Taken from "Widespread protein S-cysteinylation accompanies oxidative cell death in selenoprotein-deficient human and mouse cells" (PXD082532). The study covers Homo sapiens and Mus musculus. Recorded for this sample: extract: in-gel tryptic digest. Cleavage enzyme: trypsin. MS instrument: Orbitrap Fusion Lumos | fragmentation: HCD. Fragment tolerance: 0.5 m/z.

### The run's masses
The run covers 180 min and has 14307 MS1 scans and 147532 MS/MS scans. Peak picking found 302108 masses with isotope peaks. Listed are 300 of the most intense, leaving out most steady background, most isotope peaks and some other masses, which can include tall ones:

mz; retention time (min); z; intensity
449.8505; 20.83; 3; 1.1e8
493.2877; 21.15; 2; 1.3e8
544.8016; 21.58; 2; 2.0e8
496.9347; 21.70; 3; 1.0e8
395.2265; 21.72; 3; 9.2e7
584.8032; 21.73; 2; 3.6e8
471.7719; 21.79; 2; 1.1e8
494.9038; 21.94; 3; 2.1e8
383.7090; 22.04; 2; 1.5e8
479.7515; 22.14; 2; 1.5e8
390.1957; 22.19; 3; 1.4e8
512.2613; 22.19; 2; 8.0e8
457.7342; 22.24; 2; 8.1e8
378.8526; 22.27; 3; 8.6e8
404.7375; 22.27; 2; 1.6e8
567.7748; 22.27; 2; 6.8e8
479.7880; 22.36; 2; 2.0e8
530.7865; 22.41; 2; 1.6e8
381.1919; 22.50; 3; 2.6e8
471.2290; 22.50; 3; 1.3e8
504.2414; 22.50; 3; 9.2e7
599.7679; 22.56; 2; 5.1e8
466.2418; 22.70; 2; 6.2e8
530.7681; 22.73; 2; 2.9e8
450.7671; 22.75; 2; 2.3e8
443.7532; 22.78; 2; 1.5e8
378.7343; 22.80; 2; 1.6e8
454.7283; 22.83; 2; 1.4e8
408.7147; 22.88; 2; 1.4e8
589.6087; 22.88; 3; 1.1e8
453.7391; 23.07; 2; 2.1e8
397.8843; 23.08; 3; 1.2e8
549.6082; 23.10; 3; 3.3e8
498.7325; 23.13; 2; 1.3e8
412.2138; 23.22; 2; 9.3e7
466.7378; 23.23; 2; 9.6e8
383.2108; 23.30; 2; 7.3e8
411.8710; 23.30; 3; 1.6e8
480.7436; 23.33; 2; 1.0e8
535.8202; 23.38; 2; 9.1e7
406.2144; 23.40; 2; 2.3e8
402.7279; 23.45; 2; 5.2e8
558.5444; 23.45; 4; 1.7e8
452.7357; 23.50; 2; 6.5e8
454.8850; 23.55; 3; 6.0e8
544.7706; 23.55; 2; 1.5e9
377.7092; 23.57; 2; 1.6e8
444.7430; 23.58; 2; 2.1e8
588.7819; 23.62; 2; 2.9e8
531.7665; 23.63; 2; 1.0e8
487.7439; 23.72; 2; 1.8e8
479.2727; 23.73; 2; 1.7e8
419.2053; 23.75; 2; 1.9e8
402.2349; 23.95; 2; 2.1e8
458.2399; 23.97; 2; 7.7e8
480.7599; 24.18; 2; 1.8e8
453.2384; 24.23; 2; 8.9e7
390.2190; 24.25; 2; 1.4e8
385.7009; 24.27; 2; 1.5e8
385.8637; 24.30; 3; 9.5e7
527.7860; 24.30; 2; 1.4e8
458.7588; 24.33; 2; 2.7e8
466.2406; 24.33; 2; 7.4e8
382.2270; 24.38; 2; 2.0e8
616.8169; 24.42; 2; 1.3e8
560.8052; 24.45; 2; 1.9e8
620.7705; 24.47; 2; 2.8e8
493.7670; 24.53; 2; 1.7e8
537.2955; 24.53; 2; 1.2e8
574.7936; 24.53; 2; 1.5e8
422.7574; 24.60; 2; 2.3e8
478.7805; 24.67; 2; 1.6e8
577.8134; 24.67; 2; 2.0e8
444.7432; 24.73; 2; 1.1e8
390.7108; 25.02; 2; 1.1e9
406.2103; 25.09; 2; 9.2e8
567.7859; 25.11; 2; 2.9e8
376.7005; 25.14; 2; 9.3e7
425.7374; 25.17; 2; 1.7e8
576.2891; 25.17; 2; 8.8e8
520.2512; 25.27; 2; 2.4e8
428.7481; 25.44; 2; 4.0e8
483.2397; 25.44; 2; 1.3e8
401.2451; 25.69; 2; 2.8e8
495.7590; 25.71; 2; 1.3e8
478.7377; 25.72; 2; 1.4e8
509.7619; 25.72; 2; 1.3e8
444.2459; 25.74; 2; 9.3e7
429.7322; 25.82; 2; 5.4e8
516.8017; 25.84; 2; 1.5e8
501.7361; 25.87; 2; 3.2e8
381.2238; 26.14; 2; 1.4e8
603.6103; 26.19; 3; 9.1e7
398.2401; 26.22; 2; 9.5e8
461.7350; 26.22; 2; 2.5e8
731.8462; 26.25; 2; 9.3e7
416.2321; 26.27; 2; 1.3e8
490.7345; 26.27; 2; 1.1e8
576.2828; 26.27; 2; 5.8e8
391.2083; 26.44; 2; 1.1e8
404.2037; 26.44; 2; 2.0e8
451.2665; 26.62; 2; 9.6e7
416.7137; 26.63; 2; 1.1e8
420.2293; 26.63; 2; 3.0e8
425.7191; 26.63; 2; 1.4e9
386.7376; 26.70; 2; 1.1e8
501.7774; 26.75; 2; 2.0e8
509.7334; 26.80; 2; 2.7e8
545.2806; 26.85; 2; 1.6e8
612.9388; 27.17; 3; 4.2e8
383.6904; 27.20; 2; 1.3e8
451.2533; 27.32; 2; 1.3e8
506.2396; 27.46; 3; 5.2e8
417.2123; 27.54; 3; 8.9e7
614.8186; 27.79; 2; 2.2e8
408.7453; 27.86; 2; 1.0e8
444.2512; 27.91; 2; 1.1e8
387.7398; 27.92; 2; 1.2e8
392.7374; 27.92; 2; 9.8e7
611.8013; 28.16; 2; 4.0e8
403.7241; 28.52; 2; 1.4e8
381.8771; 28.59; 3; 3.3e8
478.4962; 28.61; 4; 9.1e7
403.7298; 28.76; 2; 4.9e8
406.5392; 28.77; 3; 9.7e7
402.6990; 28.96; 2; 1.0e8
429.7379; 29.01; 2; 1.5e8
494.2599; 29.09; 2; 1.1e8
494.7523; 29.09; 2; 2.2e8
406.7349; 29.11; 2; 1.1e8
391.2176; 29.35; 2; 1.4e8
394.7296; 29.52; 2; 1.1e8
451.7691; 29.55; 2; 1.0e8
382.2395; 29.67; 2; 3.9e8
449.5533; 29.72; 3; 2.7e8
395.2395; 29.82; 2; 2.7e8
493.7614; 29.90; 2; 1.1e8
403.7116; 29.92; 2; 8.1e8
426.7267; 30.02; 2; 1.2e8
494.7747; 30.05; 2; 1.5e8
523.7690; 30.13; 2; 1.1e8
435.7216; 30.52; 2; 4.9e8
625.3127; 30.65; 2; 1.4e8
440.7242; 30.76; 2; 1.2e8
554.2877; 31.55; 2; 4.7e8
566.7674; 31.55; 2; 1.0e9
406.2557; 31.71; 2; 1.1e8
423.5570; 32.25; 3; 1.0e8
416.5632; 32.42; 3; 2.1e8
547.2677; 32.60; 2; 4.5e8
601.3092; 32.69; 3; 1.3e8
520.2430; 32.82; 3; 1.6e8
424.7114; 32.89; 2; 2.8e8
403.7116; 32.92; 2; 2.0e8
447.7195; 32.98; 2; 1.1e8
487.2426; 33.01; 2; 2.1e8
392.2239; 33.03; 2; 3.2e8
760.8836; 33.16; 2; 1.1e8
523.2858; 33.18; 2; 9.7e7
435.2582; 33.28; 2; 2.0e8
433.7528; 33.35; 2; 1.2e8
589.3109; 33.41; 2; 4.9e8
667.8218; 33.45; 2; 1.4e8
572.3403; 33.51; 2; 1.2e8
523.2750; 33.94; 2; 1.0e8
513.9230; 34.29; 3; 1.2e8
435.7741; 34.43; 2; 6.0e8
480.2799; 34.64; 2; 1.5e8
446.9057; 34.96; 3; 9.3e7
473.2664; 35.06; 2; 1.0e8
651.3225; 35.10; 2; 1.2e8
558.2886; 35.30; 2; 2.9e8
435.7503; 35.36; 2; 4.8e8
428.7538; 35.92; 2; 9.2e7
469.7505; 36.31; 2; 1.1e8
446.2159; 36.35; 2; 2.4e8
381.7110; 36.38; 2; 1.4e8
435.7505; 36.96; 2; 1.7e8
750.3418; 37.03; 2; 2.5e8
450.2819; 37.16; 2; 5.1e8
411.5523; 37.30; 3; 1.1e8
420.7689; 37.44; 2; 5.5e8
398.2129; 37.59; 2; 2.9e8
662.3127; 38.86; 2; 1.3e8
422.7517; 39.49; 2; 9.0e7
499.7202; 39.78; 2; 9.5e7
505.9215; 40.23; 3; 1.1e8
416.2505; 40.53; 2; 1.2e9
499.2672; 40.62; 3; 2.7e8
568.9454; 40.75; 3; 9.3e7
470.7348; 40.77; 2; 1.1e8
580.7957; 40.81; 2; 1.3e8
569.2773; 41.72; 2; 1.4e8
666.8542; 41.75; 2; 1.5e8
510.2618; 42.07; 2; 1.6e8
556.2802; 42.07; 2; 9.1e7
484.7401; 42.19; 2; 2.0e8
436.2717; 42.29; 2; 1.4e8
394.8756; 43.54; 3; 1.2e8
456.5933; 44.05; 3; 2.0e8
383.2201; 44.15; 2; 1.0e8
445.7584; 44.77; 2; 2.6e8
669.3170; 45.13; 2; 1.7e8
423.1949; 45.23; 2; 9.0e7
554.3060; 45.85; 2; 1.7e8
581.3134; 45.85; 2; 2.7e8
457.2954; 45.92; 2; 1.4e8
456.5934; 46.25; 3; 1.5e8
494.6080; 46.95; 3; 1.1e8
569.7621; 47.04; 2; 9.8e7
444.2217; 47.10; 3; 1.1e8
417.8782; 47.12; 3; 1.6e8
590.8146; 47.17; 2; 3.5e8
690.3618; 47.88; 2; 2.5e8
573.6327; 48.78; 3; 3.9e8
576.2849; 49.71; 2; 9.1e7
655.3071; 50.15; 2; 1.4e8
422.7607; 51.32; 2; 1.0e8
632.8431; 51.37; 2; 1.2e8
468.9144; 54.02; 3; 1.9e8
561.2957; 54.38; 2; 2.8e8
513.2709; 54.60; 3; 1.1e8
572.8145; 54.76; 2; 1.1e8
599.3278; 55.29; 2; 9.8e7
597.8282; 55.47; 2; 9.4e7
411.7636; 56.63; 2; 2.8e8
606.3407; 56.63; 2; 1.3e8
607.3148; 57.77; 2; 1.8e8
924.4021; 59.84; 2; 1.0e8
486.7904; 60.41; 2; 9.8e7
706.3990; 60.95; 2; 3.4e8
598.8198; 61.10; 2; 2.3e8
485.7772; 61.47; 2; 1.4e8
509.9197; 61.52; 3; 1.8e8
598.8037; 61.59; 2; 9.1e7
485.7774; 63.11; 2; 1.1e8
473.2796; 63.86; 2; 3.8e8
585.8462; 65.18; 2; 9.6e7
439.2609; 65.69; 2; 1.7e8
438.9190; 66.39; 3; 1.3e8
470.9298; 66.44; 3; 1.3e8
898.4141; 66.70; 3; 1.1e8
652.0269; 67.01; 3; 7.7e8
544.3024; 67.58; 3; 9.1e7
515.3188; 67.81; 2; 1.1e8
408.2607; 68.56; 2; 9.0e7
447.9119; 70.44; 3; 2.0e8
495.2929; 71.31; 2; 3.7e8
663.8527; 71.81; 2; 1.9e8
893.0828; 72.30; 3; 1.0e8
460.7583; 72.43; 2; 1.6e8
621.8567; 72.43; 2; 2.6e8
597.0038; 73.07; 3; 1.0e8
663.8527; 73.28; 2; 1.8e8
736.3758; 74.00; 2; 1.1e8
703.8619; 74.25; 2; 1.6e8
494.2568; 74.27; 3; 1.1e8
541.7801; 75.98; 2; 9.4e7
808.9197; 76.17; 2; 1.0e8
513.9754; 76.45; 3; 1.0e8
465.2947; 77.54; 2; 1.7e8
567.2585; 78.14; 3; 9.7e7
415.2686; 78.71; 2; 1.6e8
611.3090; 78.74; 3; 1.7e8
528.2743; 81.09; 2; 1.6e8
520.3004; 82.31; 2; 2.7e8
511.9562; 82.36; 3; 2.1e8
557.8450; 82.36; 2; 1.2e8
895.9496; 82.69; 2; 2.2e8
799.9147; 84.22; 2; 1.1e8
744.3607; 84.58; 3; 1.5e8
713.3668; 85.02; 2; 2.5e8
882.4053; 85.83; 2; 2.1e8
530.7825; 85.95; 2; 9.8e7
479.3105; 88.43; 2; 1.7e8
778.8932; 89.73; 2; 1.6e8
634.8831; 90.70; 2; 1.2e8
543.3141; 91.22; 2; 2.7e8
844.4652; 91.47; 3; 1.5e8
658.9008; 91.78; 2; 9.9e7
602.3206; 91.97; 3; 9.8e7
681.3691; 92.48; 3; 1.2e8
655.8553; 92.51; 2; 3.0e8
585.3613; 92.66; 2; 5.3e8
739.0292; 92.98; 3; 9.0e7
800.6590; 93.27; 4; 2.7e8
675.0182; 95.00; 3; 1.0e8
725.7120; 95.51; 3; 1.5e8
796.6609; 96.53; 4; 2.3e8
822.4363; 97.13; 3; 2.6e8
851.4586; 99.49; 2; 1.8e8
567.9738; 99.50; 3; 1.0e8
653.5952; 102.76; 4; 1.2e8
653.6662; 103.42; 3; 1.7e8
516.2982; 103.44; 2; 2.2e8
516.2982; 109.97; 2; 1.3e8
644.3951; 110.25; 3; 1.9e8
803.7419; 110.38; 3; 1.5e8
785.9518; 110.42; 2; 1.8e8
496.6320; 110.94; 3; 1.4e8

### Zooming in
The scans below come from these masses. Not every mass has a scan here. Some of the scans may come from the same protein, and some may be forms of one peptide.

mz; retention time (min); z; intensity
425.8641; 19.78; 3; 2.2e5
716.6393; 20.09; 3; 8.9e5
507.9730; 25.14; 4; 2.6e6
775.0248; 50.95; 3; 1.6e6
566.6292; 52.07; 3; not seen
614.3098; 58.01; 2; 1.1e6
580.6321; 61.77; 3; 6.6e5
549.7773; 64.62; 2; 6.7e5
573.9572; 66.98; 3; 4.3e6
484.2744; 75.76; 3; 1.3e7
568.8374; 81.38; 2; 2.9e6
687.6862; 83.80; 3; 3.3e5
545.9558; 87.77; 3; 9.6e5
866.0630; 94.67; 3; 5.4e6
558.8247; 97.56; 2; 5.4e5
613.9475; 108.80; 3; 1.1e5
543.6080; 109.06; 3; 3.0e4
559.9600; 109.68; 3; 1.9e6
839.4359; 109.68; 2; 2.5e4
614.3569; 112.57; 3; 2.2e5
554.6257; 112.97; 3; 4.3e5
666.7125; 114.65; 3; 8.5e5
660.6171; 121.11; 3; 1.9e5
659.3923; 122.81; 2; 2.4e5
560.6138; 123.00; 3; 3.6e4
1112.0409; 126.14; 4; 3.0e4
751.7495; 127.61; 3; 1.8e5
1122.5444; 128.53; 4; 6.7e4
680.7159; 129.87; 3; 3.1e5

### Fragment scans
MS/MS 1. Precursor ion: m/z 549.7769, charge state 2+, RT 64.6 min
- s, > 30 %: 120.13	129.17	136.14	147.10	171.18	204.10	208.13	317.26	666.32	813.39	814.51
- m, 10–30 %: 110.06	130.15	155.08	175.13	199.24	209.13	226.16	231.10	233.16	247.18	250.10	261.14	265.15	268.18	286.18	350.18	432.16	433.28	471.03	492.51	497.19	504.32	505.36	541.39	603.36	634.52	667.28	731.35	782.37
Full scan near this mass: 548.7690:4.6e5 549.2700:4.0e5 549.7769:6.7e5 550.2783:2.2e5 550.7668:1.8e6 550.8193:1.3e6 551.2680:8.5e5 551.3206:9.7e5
Peptide candidates:
* (ac)-DKFSFDLGK 85%
Source protein: Peptidyl-prolyl cis-trans isomerase FKBP4 (FKBP4, Q02790, Homo sapiens)
Peak identities: imm F = 120.13; y1-H2O = 129.17; y1 = 147.10; y2 = 204.10; b2-H2O = 268.18; b2 = 286.18; y3 = 317.26; y4 = 432.16; b3 = 433.28; y6 = 666.32; b6 = 782.37; y7 = 813.39; y7 iso1 = 814.51

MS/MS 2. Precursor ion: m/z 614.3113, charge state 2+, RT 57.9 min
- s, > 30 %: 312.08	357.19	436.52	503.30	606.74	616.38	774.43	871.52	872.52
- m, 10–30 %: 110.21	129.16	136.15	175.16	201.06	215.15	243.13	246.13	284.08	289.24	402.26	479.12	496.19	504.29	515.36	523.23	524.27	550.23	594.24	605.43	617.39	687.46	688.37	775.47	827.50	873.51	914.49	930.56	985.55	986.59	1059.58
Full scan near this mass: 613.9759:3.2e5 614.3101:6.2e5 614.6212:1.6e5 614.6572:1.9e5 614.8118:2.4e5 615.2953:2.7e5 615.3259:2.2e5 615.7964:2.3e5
Peptide candidates:
* C(nem)QPSAITLNR 99%
Source protein: Nuclear protein localization protein 4 homolog (NPLOC4, Q8TAT6, Homo sapiens)
Peak identities: y1 = 175.16; a1 = 201.06; y2 = 289.24; b2 = 357.19; y3 = 402.26; y8++ = 436.52; y4 = 503.30; y4 iso1 = 504.29; b4-H2O = 523.23; b5-H2O = 594.24; precursor-H2O++ = 605.43; y5 = 616.38; y5 iso1 = 617.39; y6 = 687.46; y7 = 774.43; y7 iso1 = 775.47; y8 = 871.52; y8 iso1 = 872.52

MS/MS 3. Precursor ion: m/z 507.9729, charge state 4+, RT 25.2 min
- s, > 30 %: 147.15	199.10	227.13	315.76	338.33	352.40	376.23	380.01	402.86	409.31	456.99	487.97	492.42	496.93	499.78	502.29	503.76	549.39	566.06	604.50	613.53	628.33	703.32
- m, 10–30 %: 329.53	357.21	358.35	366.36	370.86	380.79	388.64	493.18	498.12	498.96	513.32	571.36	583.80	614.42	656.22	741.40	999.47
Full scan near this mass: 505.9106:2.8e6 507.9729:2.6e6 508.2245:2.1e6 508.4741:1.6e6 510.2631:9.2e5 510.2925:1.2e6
Peptide candidates:
* C(nem)HAEHTPEEEIDHTGAK 99%
Source protein: Heat shock 70 kDa protein 4L (HSPA4L, O95757, Homo sapiens)
Peak identities: y1 = 147.15; b5++ = 352.40; y4 = 376.23; b6++ = 402.86; y11+++ or a3 = 409.31; precursor-H2O++++ = 503.76; y5 = 513.32; b9-H2O++ = 571.36; y11++ = 613.53; y6 = 628.33; b5 = 703.32; y7 = 741.40; y9 = 999.47

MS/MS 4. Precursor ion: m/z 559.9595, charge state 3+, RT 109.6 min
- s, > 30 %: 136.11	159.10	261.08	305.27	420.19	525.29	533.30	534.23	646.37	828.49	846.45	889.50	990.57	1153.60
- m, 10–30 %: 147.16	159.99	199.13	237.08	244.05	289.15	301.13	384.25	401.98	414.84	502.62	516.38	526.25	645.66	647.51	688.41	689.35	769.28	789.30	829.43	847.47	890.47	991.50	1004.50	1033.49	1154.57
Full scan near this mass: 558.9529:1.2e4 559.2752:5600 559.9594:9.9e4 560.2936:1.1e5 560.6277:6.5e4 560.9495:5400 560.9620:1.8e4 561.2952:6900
Peptide candidates:
* (ac)-VFVHYTGWLLDGTK 85%
Source protein: Peptidyl-prolyl cis-trans isomerase FKBP4 (FKBP4, Q02790, Homo sapiens)
Peak identities: imm Y = 136.11; y1 = 147.16; imm W = 159.10; a2 = 261.08; b2 = 289.15; y3 = 305.27; b7-H2O++ = 414.84; y4 = 420.19; b4 = 525.29; b4 iso1 = 526.25; y5 = 533.30; y5 iso1 = 534.23; y11++ = 645.66; y6 = 646.37; y6 iso1 = 647.51; b5 = 688.41; y13++ = 769.28; b6 = 789.30; b7 = 846.45; y8 = 889.50; y8 iso1 = 890.47; y9 = 990.57; y9 iso1 = 991.50; y10 = 1153.60; y10 iso1 = 1154.57

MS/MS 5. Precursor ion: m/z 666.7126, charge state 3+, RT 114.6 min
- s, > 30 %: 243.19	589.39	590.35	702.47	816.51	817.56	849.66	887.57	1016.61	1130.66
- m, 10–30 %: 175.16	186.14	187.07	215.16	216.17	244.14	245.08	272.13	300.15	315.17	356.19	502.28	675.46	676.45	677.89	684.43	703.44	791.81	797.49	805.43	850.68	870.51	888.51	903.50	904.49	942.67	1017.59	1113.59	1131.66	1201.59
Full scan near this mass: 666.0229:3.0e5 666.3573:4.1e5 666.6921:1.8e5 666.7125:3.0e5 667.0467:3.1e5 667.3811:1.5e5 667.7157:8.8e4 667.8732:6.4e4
Peptide candidates:
* LEILTNLANEANISTLLR 99%
Source protein: AP-3 complex subunit beta-1 (AP3B1, O00203, Homo sapiens)
Peak identities: y1 = 175.16; a2 = 215.16; b2 = 243.19; b3 = 356.19; y4 = 502.28; y5 = 589.39; y5 iso1 = 590.35; b6 = 684.43; y6 = 702.47; y6 iso1 = 703.44; b7 = 797.49; y7 = 816.51; y7 iso1 = 817.56; y8-NH3 = 870.51; y8 = 887.57; y8 iso1 = 888.51; b17-H2O++ = 903.50; y9 = 1016.61; y9 iso1 = 1017.59; y10-NH3 = 1113.59; y10 = 1130.66; y10 iso1 = 1131.66; y11 = 1201.59

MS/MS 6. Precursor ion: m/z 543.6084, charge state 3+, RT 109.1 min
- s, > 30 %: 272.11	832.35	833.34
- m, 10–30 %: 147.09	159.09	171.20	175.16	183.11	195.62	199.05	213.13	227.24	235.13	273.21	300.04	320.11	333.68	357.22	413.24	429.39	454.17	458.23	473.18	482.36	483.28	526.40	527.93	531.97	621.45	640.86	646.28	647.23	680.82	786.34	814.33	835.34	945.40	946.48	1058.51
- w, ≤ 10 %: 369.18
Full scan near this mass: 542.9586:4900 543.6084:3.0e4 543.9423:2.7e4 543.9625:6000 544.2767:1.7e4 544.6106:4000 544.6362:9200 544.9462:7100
Peptide candidates:
* ASILWLIGENC(nem)ER 99%
Source protein: AP-3 complex subunit beta-1 (AP3B1, O00203, Homo sapiens)
Peak identities: y1 = 175.16; b3 = 272.11; b6-H2O++ = 333.68; a4 = 357.22; y7++ = 473.18; b9-H2O++ = 483.28; y4 = 646.28; y6-H2O = 814.33; y6 = 832.35; y6 iso1 = 833.34; y7 = 945.40; y8 = 1058.51

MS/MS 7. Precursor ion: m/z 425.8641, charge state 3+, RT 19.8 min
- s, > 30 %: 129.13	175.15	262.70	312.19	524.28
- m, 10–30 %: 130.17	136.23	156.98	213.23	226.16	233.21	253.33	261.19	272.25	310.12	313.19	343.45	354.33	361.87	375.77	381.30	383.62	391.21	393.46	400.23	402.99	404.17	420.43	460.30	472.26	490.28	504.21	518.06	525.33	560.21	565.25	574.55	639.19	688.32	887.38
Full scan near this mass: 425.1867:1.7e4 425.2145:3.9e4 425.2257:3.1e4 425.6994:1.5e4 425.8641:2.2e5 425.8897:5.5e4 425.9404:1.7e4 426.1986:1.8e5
Peptide candidates:
* KPYTM(ox)DPDHR 99%
Source protein: AP-3 complex subunit beta-1 (AP3B1, O00203, Homo sapiens)
Peak identities: imm Y = 136.23; y1 = 175.15; b2 = 226.16; y4++ or y6+++ = 262.70; b5-H2O++ = 310.12; y2 = 312.19; b4-H2O = 472.26; b4 = 490.28; y4 = 524.28; y4 iso1 = 525.33; y9++ = 574.55; y5 = 639.19; y7 = 887.38

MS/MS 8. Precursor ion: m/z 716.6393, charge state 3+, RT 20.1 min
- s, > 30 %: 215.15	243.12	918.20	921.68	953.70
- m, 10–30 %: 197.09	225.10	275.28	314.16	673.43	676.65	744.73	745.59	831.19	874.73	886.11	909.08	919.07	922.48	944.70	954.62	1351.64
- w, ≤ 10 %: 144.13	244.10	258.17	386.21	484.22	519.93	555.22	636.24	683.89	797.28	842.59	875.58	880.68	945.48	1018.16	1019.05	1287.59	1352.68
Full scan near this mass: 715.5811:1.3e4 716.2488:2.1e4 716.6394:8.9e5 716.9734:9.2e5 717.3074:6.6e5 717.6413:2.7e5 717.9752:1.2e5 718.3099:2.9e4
Peptide candidates:
* (ac)-AEASSGDHPTDTEM(ox)KEEQK 80%
Source protein: Peptidyl-prolyl cis-trans isomerase FKBP4 (FKBP4, Q02790, Homo sapiens), if the peptide is right
Peak identities: a2 = 215.15; b2-H2O = 225.10; b2 = 243.12; y2-NH3 = 258.17; y2 = 275.28; b3 = 314.16; y3-H2O = 386.21; y8++ = 519.93; y17+++ = 636.24; y11++ = 676.65; y12++ or b14++ = 744.73; b8 = 797.28; y14++ = 831.19; y15++ = 874.73; y16-H2O++ = 909.08; y16++ = 918.20; y17-H2O++ = 944.70; y17++ = 953.70; y18++ = 1018.16; y11 = 1351.64; y11 iso1 = 1352.68

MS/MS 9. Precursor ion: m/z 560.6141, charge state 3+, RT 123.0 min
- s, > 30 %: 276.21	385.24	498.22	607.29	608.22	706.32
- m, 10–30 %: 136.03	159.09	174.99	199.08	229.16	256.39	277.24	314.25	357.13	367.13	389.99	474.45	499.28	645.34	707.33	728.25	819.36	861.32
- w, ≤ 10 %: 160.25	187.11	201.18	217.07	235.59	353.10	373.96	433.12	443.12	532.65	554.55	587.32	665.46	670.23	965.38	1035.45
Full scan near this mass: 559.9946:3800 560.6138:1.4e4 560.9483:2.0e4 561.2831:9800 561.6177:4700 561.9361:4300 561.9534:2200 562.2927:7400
Peptide candidates:
* (ac)-VGWIFTDLVSEDTR 90%
Source protein: Nuclear protein localization protein 4 homolog (NPLOC4, Q8TAT6, Homo sapiens)
Peak identities: imm W = 159.09; y1 = 174.99; b2 = 199.08; y2 = 276.21; a3 = 357.13; b3-H2O = 367.13; b3 = 385.24; b4 = 498.22; precursor-H2O+++ = 554.55; y5 = 607.29; y5 iso1 = 608.22; b5 = 645.34; y6 = 706.32; y6 iso1 = 707.33; y7 = 819.36; b7 = 861.32; y9 = 1035.45

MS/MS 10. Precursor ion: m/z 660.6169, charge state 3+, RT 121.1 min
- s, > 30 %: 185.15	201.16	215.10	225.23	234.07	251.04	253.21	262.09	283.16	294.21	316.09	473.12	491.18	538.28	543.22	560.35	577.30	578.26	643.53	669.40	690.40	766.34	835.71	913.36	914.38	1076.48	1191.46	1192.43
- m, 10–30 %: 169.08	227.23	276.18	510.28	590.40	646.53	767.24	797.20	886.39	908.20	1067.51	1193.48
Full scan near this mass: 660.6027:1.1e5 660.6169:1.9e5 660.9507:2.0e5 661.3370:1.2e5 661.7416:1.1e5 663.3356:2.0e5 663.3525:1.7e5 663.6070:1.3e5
Peptide candidates:
* NFDEALVDYFC(nem)DEFK 99%
Source protein: Heat shock 70 kDa protein 4L (HSPA4L, O95757, Homo sapiens)
Peak identities: a2 = 234.07; b2 = 262.09; y2-H2O = 276.18; y2 = 294.21; y4 = 538.28; b5 = 577.30; b5 iso1 = 578.26; b6 = 690.40; y5 = 766.34; y5 iso1 = 767.24; b8-H2O = 886.39; y6 = 913.36; y6 iso1 = 914.38; b9 = 1067.51; y7 = 1076.48; y8 = 1191.46; y8 iso1 = 1192.43

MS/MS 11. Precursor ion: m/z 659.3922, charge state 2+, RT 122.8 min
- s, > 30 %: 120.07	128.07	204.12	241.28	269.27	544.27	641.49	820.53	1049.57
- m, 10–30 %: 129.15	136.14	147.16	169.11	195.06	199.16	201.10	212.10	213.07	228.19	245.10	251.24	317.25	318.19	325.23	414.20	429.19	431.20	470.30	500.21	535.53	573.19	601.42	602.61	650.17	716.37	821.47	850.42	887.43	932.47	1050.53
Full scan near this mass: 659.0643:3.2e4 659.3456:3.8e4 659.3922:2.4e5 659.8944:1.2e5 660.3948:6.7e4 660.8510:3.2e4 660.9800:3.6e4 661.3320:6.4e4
Peptide candidates:
* (ac)-LLTQYILNLGK 75%
Source protein: AP-3 complex subunit beta-1 (AP3B1, O00203, Homo sapiens), if the peptide is right
Peak identities: a1 = 128.07; imm Y = 136.14; y1 = 147.16; y2 = 204.12; a2 = 241.28; b2-H2O = 251.24; b2 = 269.27; y3 = 317.25; y4-NH3 = 414.20; y4 = 431.20; a4 = 470.30; y5 = 544.27; precursor-H2O++ = 650.17; y7 = 820.53; y7 iso1 = 821.47; b7 = 887.43; y9 = 1049.57; y9 iso1 = 1050.53

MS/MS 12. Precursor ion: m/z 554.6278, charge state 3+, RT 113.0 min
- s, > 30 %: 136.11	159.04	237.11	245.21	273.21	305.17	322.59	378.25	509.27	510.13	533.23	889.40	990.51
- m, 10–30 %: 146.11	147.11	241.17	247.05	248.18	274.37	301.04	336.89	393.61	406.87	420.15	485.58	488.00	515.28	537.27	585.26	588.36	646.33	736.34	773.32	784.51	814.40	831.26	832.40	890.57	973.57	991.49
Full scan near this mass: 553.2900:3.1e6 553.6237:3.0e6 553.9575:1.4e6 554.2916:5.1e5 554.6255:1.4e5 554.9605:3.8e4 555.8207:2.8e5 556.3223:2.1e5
Relative to scan 4, this peptide measures about 16.00 Da lighter. The peaks in common include scan 4's y1, y3, y4, y5, y6, y8 and y9. Shifted by that mass: scan 4's b2 to 273.21, b4 to 509.27, b6 to 773.32.
Peptide candidates:
* (+26)-VFVHYTGWLLDGTK 85%
Source protein: Peptidyl-prolyl cis-trans isomerase FKBP4 (FKBP4, Q02790, Homo sapiens)
Peak identities: imm Y = 136.11; y1 = 147.11; imm W = 159.04; a2 = 245.21; y2 = 248.18; b2 = 273.21; y3 = 305.17; b5++ = 336.89; b7-H2O++ = 406.87; y4 = 420.15; b4 = 509.27; y5-H2O = 515.28; y5 = 533.23; y6 = 646.33; b6 = 773.32; y7-H2O = 814.40; y7 = 832.40; y8 = 889.40; y8 iso1 = 890.57; y9 = 990.51; y9 iso1 = 991.49

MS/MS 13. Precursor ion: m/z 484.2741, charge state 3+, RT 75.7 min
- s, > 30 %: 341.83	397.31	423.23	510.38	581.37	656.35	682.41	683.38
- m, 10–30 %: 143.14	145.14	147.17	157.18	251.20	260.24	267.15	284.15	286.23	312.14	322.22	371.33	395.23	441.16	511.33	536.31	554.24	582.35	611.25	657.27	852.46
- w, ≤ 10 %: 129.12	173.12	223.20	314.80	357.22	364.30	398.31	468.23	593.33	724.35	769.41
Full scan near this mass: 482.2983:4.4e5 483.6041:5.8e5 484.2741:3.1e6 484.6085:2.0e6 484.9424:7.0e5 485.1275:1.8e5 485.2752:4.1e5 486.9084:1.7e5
Peptide candidates:
* C(nem)KELGITALHIK 99%
Source protein: Small ribosomal subunit protein uS11 (RPS14, P62263, Homo sapiens)
Peak identities: y1-H2O = 129.12; y1 = 147.17; y2 = 260.24; y6++ = 341.83; b2 = 357.22; y3 = 397.31; b3-H2O = 468.23; y4 = 510.38; y4 iso1 = 511.33; y5 = 581.37; y5 iso1 = 582.35; b5 = 656.35; b5 iso1 = 657.27; y6 = 682.41; y6 iso1 = 683.38; b6 = 769.41; b7-H2O or y8 = 852.46

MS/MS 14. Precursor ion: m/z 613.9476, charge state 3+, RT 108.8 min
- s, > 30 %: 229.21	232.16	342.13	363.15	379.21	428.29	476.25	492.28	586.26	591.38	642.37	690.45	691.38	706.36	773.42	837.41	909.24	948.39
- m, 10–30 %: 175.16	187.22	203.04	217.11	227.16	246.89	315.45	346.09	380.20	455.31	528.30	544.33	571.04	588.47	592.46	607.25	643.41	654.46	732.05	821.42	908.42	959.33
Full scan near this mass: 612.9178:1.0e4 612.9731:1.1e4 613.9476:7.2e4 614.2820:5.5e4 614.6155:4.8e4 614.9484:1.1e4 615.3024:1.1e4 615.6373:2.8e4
Peptide candidates:
* LDLMDAGTDAMDVLM(ox)GR 80%
* LDLMDAGTDAM(ox)DVLMGR 20%
The site of the modification is ambiguous.
Source protein: Dynamin-1-like protein (DNM1L, O00429, Homo sapiens)
Peak identities (best match): y1 = 175.16; b2 = 229.21; y2 = 232.16; y4++ = 246.89; b3 = 342.13; y3 = 379.21; y3 iso1 = 380.20; y4 = 492.28; y5 = 591.38; y6 = 706.36; y7 = 837.41; y8 = 908.42

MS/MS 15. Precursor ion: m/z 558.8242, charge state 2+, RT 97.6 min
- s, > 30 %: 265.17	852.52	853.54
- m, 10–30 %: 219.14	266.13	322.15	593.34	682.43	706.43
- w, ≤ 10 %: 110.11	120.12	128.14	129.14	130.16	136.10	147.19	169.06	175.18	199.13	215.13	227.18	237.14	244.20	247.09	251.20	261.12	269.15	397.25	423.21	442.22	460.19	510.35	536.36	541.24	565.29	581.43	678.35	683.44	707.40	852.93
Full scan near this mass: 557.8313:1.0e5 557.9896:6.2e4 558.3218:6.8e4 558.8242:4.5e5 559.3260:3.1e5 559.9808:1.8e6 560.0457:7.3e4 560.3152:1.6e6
Compared with scan 13, this peptide measures about 334.17 Da lighter. Shared peaks include that scan's y1, y3, y4, y5 and y6. Shifted by that mass: that scan's b5 to 322.15 (b3 here).
Peptide candidates:
* ELGITALHIK with a sodium ion in place of a proton (+21.982 Da); the site is not settled 90%
Source protein: Small ribosomal subunit protein uS11 (RPS14, P62263, Homo sapiens)
Peak identities: imm H = 110.11; y1 = 147.19; a2 = 237.14; b2-H2O = 247.09; b2 = 265.17; b3 = 322.15; y3 = 397.25; y4 = 510.35; b5 = 536.36; y5 = 581.43; y6 = 682.43; y6 iso1 = 683.44; y8 = 852.52

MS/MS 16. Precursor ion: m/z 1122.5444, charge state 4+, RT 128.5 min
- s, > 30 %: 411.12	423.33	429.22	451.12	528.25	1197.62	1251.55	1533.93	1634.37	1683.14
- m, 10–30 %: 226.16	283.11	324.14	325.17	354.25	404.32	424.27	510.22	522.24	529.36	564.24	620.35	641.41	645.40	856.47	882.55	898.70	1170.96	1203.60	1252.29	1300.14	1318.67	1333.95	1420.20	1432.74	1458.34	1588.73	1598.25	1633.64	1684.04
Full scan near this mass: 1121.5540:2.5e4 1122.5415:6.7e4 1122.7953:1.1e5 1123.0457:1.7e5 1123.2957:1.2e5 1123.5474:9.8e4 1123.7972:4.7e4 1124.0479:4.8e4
Peptide candidates:
* (ac)-EEQVISLGPQVAEGENVFGVC(nem)HIFASFNDTFVHVTDLSGK 30%
Source protein: Small ribosomal subunit protein uS11 (RPS14, P62263, Homo sapiens), if the peptide is right
Peak identities: b2-H2O = 283.11; y4 = 404.32; b3-H2O = 411.12; b3 = 429.22; b4-H2O = 510.22; b4 = 528.25; b4 iso1 = 529.36; y6 = 620.35; b5 = 641.41; y8 = 856.47; y32+++ = 1197.62; y11 = 1203.60; y12 = 1318.67; y23++ = 1333.95; y13 = 1432.74; y28-H2O++ = 1588.73; y29++ or b29-H2O++ = 1633.64; y30++ = 1683.14

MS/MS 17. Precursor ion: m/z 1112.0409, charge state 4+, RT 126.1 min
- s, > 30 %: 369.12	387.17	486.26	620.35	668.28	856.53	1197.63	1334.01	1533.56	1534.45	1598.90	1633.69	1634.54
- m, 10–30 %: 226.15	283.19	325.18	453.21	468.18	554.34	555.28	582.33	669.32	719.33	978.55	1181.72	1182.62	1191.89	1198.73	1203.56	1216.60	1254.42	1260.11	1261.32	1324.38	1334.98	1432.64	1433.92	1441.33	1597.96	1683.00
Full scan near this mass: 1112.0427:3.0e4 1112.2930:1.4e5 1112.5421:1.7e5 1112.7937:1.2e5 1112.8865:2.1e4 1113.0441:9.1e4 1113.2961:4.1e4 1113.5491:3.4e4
Peptide candidates:
* EEQVISLGPQVAEGENVFGVC(nem)HIFASFNDTFVHVTDLSGK 90%
Source protein: Small ribosomal subunit protein uS11 (RPS14, P62263, Homo sapiens)
Peak identities: b3-H2O = 369.12; b3 = 387.17; b4-H2O = 468.18; b4 = 486.26; b5-NH3 = 582.33; y6 = 620.35; b6-H2O = 668.28; y7 = 719.33; y8 or b8 = 856.53; y32+++ = 1197.63; y11 = 1203.56; y33+++ = 1216.60; y22++ = 1260.11; y23++ = 1334.01; y13 = 1432.64; b26++ or b39+++ = 1433.92; y27++ = 1533.56; y28++ = 1597.96; y29++ = 1633.69; y30++ = 1683.00

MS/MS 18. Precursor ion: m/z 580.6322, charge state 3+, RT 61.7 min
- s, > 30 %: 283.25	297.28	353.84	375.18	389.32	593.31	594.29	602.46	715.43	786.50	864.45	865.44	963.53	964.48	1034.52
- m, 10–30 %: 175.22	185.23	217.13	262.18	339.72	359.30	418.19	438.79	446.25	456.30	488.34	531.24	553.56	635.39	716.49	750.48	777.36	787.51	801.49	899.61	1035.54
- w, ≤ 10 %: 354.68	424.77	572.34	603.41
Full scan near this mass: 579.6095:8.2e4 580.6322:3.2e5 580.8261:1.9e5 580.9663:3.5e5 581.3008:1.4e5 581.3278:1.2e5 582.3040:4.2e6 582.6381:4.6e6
Peptide candidates:
* (ac)-RGEAHLAVNDFELAR 80%
Source protein: Peptidyl-prolyl cis-trans isomerase FKBP4 (FKBP4, Q02790, Homo sapiens), if the peptide is right
Peak identities: y1 = 175.22; b5++ = 297.28; b6++ = 353.84; y3 = 359.30; b7++ = 389.32; b11+++ = 418.19; b8++ = 438.79; b4 = 456.30; y4 = 488.34; b10++ = 553.56; b5 = 593.31; b5 iso1 = 594.29; y5 = 635.39; y6 = 750.48; b7 = 777.36; y7 = 864.45; y7 iso1 = 865.44; y8 = 963.53; y9 = 1034.52; y9 iso1 = 1035.54

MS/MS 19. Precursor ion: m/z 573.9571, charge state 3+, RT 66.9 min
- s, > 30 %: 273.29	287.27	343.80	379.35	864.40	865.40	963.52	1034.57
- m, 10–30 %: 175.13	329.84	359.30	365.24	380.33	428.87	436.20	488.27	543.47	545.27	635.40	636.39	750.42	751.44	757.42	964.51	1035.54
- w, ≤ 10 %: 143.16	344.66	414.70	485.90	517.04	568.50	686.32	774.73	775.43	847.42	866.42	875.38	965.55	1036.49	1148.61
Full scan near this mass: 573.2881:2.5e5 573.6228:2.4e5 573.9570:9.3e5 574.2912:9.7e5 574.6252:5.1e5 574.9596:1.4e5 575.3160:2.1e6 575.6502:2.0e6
Peptide candidates:
* RGEAHLAVNDFELAR + a sodium ion in place of a proton (+21.982 Da) (site open) 90%
Source protein: Peptidyl-prolyl cis-trans isomerase FKBP4 (FKBP4, Q02790, Homo sapiens)
Peak identities: y1 = 175.13; b5++ = 287.27; b6++ = 343.80; y3 = 359.30; b3 = 365.24; b7++ = 379.35; b8++ = 428.87; b4 = 436.20; b9++ = 485.90; y4 = 488.27; b10++ = 543.47; a5 = 545.27; y5 = 635.40; y5 iso1 = 636.39; b6 = 686.32; y6 = 750.42; y6 iso1 = 751.44; b7 = 757.42; y7-NH3 = 847.42; y7 = 864.40; y7 iso1 = 865.40; y8 = 963.52; y8 iso1 = 964.51; y9 = 1034.57; y9 iso1 = 1035.54

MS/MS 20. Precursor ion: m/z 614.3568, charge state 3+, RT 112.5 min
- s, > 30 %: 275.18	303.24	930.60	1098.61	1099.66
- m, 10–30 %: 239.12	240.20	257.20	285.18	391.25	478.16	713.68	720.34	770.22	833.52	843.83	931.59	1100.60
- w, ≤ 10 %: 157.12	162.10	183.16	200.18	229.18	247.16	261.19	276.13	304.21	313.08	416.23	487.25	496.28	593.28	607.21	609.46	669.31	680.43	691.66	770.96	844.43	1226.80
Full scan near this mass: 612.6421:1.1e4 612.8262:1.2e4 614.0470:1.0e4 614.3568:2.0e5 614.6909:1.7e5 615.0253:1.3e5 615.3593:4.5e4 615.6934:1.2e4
Peptide candidates:
* (ac)-IFLAQKPAPLLESPFK 85%
Source protein: AP-3 complex subunit beta-1 (AP3B1, O00203, Homo sapiens)
Peak identities: a2 = 275.18; b2-H2O = 285.18; b2 = 303.24; y3 = 391.25; b3 = 416.23; y4 = 478.16; b4 = 487.25; y5 = 607.21; y13++ = 713.68; y6 = 720.34; y14++ = 770.22; y7 = 833.52; y15++ = 843.83; y8 = 930.60; y8 iso1 = 931.59; y10 = 1098.61; y10 iso1 = 1099.66; y11 = 1226.80

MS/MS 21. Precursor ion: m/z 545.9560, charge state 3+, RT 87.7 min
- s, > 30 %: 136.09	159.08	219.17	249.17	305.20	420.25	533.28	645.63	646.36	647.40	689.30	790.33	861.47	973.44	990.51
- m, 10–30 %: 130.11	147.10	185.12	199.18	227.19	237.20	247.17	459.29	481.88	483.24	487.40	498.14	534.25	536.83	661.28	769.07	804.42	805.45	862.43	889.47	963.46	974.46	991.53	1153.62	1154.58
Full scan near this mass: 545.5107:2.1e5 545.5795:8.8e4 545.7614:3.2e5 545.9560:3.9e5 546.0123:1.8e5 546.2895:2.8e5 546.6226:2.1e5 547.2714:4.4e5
Compared with scan 12, the neutral mass is about 26.02 Da lighter. The peaks in common include that scan's y1, y3, y4, y5 and y8. Moved by the same mass: that scan's b2 to 247.17, b4 to 483.24.
Peptide candidates:
* VFVHYTGWLLDGTK 99%
Source protein: Peptidyl-prolyl cis-trans isomerase FKBP4 (FKBP4, Q02790, Homo sapiens)
Peak identities: y1-NH3 = 130.11; imm Y = 136.09; y1 = 147.10; imm W = 159.08; a2 = 219.17; b2 = 247.17; y3 = 305.20; y4 = 420.25; b4 = 483.24; y5 = 533.28; y5 iso1 = 534.25; y11++ = 645.63; y6 or b5 = 646.36; y13++ = 769.07; b7 = 804.42; y8 = 889.47; y9 or b8 = 990.51; y10 = 1153.62

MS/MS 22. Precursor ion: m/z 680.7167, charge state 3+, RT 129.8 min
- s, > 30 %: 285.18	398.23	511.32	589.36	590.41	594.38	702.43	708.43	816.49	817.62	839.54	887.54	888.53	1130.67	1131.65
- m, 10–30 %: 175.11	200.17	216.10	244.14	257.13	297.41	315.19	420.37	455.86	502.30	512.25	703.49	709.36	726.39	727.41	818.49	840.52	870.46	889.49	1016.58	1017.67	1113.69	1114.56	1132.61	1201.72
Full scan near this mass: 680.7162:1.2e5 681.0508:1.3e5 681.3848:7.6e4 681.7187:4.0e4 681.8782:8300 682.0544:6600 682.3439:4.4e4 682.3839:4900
Against scan 5, this peptide measures about 42.01 Da heavier. Shared peaks include that scan's y4, y5, y6, y7, y8, y9, y10 and y11. Moved by the same mass: scan 5's b2 to 285.18, b3 to 398.23, b6 to 726.39, b7 to 839.54.
Peptide candidates:
* (ac)-LEILTNLANEANISTLLR 80%
Source protein: AP-3 complex subunit beta-1 (AP3B1, O00203, Homo sapiens), if the peptide is right
Peak identities: y1 = 175.11; a2 = 257.13; b2 = 285.18; b3 = 398.23; b7++ = 420.37; b8++ = 455.86; y4 = 502.30; b4 = 511.32; b4 iso1 = 512.25; y5 = 589.36; y5 iso1 = 590.41; b5-H2O = 594.38; y6 = 702.43; y6 iso1 = 703.49; b6-H2O = 708.43; b6 = 726.39; y7 = 816.49; y7 iso1 = 817.62; b7 = 839.54; b7 iso1 = 840.52; y8-NH3 = 870.46; y8 = 887.54; y8 iso1 = 888.53; y9 = 1016.58; y9 iso1 = 1017.67; y10 = 1130.67; y10 iso1 = 1131.65; y11 = 1201.72

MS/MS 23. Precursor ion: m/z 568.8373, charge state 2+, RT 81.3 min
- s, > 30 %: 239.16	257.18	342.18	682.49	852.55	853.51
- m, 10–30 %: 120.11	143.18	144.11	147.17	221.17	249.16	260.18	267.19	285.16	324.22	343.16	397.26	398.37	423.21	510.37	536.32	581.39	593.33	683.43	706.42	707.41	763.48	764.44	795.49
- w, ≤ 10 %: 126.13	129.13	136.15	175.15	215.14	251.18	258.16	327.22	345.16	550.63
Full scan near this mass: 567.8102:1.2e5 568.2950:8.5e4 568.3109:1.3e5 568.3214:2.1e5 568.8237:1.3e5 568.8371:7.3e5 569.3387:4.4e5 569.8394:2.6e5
Peptide candidates:
* (ac)-ELGITALHIK 40%
Source protein: Small ribosomal subunit protein uS11 (RPS14, P62263, Homo sapiens), if the peptide is right
Peak identities: y1-H2O = 129.13; a1 = 144.11; y1 = 147.17; a2 = 257.18; y2 = 260.18; b2-H2O = 267.19; b2 = 285.16; b3-H2O = 324.22; b3 = 342.18; y3 = 397.26; y4 = 510.37; y5 = 581.39; y6 = 682.49; y6 iso1 = 683.43; y7 = 795.49; y8 = 852.55; y8 iso1 = 853.51

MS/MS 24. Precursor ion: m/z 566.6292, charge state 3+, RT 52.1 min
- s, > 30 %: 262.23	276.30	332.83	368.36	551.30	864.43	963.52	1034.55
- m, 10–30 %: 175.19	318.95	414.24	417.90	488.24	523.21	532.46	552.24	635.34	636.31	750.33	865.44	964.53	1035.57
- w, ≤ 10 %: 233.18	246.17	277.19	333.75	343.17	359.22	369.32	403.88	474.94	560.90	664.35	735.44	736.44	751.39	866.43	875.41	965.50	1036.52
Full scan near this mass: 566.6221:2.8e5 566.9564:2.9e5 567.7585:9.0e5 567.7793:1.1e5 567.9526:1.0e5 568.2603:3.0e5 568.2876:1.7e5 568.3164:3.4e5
Relative to scan 19, the neutral mass is about 21.98 Da lighter. Recurring here: scan 19's y1, y3, y4, y5, y6, y7, y8 and y9. Shifted by that mass, divided by the ion's charge: scan 19's b3 to 343.17, b4 to 414.24, b5++ to 276.30, b6 to 664.35, b6++ to 332.83.
Peptide candidates:
* RGEAHLAVNDFELAR 99%
Source protein: Peptidyl-prolyl cis-trans isomerase FKBP4 (FKBP4, Q02790, Homo sapiens)
Peak identities: y1 = 175.19; y2 = 246.17; b5++ = 276.30; b6++ = 332.83; b3 = 343.17; y3 = 359.22; b7++ = 368.36; b4 = 414.24; b8++ = 417.90; b9++ = 474.94; y4 = 488.24; b10-H2O++ or a5 = 523.21; b10++ = 532.46; b5 = 551.30; b5 iso1 = 552.24; precursor-H2O+++ = 560.90; y5 = 635.34; y5 iso1 = 636.31; b6 = 664.35; b7 = 735.44; y6 = 750.33; y6 iso1 = 751.39; y7 = 864.43; y7 iso1 = 865.44; y8 = 963.52; y8 iso1 = 964.53; y9 = 1034.55; y9 iso1 = 1035.57

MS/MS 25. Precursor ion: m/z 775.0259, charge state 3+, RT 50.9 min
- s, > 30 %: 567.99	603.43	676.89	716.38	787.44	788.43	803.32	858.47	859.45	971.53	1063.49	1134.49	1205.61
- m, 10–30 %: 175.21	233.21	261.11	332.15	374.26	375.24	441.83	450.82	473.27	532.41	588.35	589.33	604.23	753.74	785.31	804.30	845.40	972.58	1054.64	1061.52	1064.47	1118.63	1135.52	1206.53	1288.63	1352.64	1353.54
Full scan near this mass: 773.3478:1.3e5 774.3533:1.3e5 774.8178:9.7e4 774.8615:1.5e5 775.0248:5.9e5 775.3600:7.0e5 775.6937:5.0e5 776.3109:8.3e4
Peptide candidates:
* (ac)-ADRDESSPYAAM(ox)LAAQDVAQR 35%
Source protein: Small ribosomal subunit protein uS11 (RPS14, P62263, Homo sapiens), if the peptide is right
Peak identities: y1 = 175.21; y3 = 374.26; b8++ = 450.82; y4 = 473.27; b9++ = 532.41; b10++ = 567.99; y5 = 588.35; b11++ = 603.43; b12++ = 676.89; y6 = 716.38; b7-H2O = 785.31; y7 = 787.44; y7 iso1 = 788.43; b7 = 803.32; b7 iso1 = 804.30; y8 = 858.47; y8 iso1 = 859.45; y9 = 971.53; y9 iso1 = 972.58; b9 = 1063.49; b9 iso1 = 1064.47; y10 = 1118.63; b10 = 1134.49; b10 iso1 = 1135.52; b11 = 1205.61; b11 iso1 = 1206.53; b12 = 1352.64

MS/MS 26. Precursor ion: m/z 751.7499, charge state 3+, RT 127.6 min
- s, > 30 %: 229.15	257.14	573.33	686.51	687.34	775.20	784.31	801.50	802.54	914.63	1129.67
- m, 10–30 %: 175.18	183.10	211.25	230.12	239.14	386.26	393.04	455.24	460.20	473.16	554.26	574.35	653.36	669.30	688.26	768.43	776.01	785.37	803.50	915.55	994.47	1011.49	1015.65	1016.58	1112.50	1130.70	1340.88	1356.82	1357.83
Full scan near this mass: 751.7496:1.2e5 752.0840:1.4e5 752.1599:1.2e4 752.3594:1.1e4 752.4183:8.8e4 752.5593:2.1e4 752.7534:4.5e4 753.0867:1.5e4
Peptide candidates:
* (ac)-TLESVDPLGGLNTIDILTAIR 85%
Source protein: Dynamin-1-like protein (DNM1L, O00429, Homo sapiens)
Peak identities: y1 = 175.18; a2 = 229.15; b2-H2O = 239.14; b2 = 257.14; b3 = 386.26; b4-H2O = 455.24; y4 = 460.20; b4 = 473.16; y5 = 573.33; y5 iso1 = 574.35; b6-H2O = 669.30; y6 = 686.51; y15-H2O++ or b15-H2O++ = 775.20; y7 = 801.50; y7 iso1 = 802.54; y8 = 914.63; y8 iso1 = 915.55; b10 = 1011.49; y9 = 1015.65; y10 = 1129.67; y10 iso1 = 1130.70; y13 = 1356.82; y13 iso1 = 1357.83

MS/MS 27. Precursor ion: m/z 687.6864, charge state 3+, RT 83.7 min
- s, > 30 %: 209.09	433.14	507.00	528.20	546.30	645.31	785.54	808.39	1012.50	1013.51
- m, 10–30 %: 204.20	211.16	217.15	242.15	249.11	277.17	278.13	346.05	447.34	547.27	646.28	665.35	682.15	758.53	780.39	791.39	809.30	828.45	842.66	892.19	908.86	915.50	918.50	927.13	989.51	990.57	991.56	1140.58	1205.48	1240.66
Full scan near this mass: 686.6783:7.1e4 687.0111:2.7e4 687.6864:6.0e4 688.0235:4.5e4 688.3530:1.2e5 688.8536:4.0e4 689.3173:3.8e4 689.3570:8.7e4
Peptide candidates:
* GEHSIVYLKPSYAFGSVGK with a sodium ion in place of a proton (+21.982 Da); the site is not settled 90%
Source protein: Peptidyl-prolyl cis-trans isomerase FKBP4 (FKBP4, Q02790, Homo sapiens)
Peak identities: y2 = 204.20; b2 = 209.09; b4++ = 217.15; b3 = 346.05; b4 = 433.14; y5 = 447.34; y10++ = 507.00; b5-H2O = 528.20; b5 = 546.30; b5 iso1 = 547.27; b6 = 645.31; b6 iso1 = 646.28; y7 = 665.35; y14++ = 758.53; a7 = 780.39; b7 = 808.39; b7 iso1 = 809.30; y8 = 828.45; y9 = 915.50; y17++ = 927.13; y10 = 1012.50; y10 iso1 = 1013.51; y11 = 1140.58

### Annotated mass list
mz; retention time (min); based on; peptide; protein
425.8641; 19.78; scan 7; KPYTM(ox)DPDHR; AP3B1
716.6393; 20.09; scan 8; (ac)-AEASSGDHPTDTEM(ox)KEEQK (uncertain); FKBP4, if the peptide is right
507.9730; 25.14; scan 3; C(nem)HAEHTPEEEIDHTGAK; HSPA4L
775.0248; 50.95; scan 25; (ac)-ADRDESSPYAAM(ox)LAAQDVAQR (only a guess); RPS14, if the peptide is right
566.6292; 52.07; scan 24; RGEAHLAVNDFELAR; FKBP4
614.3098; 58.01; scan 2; C(nem)QPSAITLNR; NPLOC4
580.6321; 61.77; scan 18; (ac)-RGEAHLAVNDFELAR (uncertain); FKBP4, if the peptide is right
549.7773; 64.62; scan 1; (ac)-DKFSFDLGK; FKBP4
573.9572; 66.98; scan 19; RGEAHLAVNDFELAR with a sodium ion in place of a proton (+21.982 Da); the site is not settled; FKBP4
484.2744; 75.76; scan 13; C(nem)KELGITALHIK; RPS14
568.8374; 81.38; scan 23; (ac)-ELGITALHIK (only a guess); RPS14, if the peptide is right
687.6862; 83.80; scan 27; GEHSIVYLKPSYAFGSVGK, carrying a sodium ion in place of a proton (+21.982 Da) at an undetermined site; FKBP4
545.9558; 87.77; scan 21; VFVHYTGWLLDGTK; FKBP4
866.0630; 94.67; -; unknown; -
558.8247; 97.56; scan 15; ELGITALHIK and a sodium ion in place of a proton (+21.982 Da), position not fixed by the fragments; RPS14
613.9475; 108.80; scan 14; LDLMDAGTDAMDVLM(ox)GR (site uncertain); DNM1L
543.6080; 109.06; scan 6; ASILWLIGENC(nem)ER; AP3B1
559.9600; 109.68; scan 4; (ac)-VFVHYTGWLLDGTK; FKBP4
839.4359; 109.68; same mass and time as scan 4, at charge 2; (ac)-VFVHYTGWLLDGTK; FKBP4
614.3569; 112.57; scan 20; (ac)-IFLAQKPAPLLESPFK; AP3B1
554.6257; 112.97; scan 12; (+26)-VFVHYTGWLLDGTK; FKBP4
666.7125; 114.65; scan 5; LEILTNLANEANISTLLR; AP3B1
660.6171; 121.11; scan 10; NFDEALVDYFC(nem)DEFK; HSPA4L
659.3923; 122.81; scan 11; (ac)-LLTQYILNLGK (uncertain); AP3B1, if the peptide is right
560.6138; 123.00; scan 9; (ac)-VGWIFTDLVSEDTR; NPLOC4
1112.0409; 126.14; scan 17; EEQVISLGPQVAEGENVFGVC(nem)HIFASFNDTFVHVTDLSGK; RPS14
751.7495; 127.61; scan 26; (ac)-TLESVDPLGGLNTIDILTAIR; DNM1L
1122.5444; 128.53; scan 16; (ac)-EEQVISLGPQVAEGENVFGVC(nem)HIFASFNDTFVHVTDLSGK (only a guess); RPS14, if the peptide is right
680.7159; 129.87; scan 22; (ac)-LEILTNLANEANISTLLR (uncertain); AP3B1, if the peptide is right

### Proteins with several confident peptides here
- Scans 1, 4, 12, 19, 21, 24 and 27: 4 peptides of Peptidyl-prolyl cis-trans isomerase FKBP4 (FKBP4, Q02790, Homo sapiens). These scans cover residues 53-66, 75-83, 214-232 and 359-373 of its 459 residues. Scans 8 and 18 may belong here too.
- Scans 2 and 9: 2 peptides of Nuclear protein localization protein 4 homolog (NPLOC4, Q8TAT6, Homo sapiens). These scans cover residues 208-217 and 308-321 of its 608 residues.
- Scans 3 and 10: 2 peptides of Heat shock 70 kDa protein 4L (HSPA4L, O95757, Homo sapiens). These scans cover residues 235-249 and 540-556 of its 839 residues.
- Scans 5, 6, 7 and 20: 4 peptides of AP-3 complex subunit beta-1 (AP3B1, O00203, Homo sapiens). These scans cover residues 289-298, 390-407, 497-509 and 597-612 of its 1094 residues. Scans 11 and 22 may belong here too.
- Scans 13, 15 and 17: 3 peptides of Small ribosomal subunit protein uS11 (RPS14, P62263, Homo sapiens). These scans cover residues 11-50 and 85-96 of its 151 residues. Scans 16, 23 and 25 may belong here too.
- Scans 14 and 26: 2 peptides of Dynamin-1-like protein (DNM1L, O00429, Homo sapiens). These scans cover residues 217-233 and 377-397 of its 736 residues.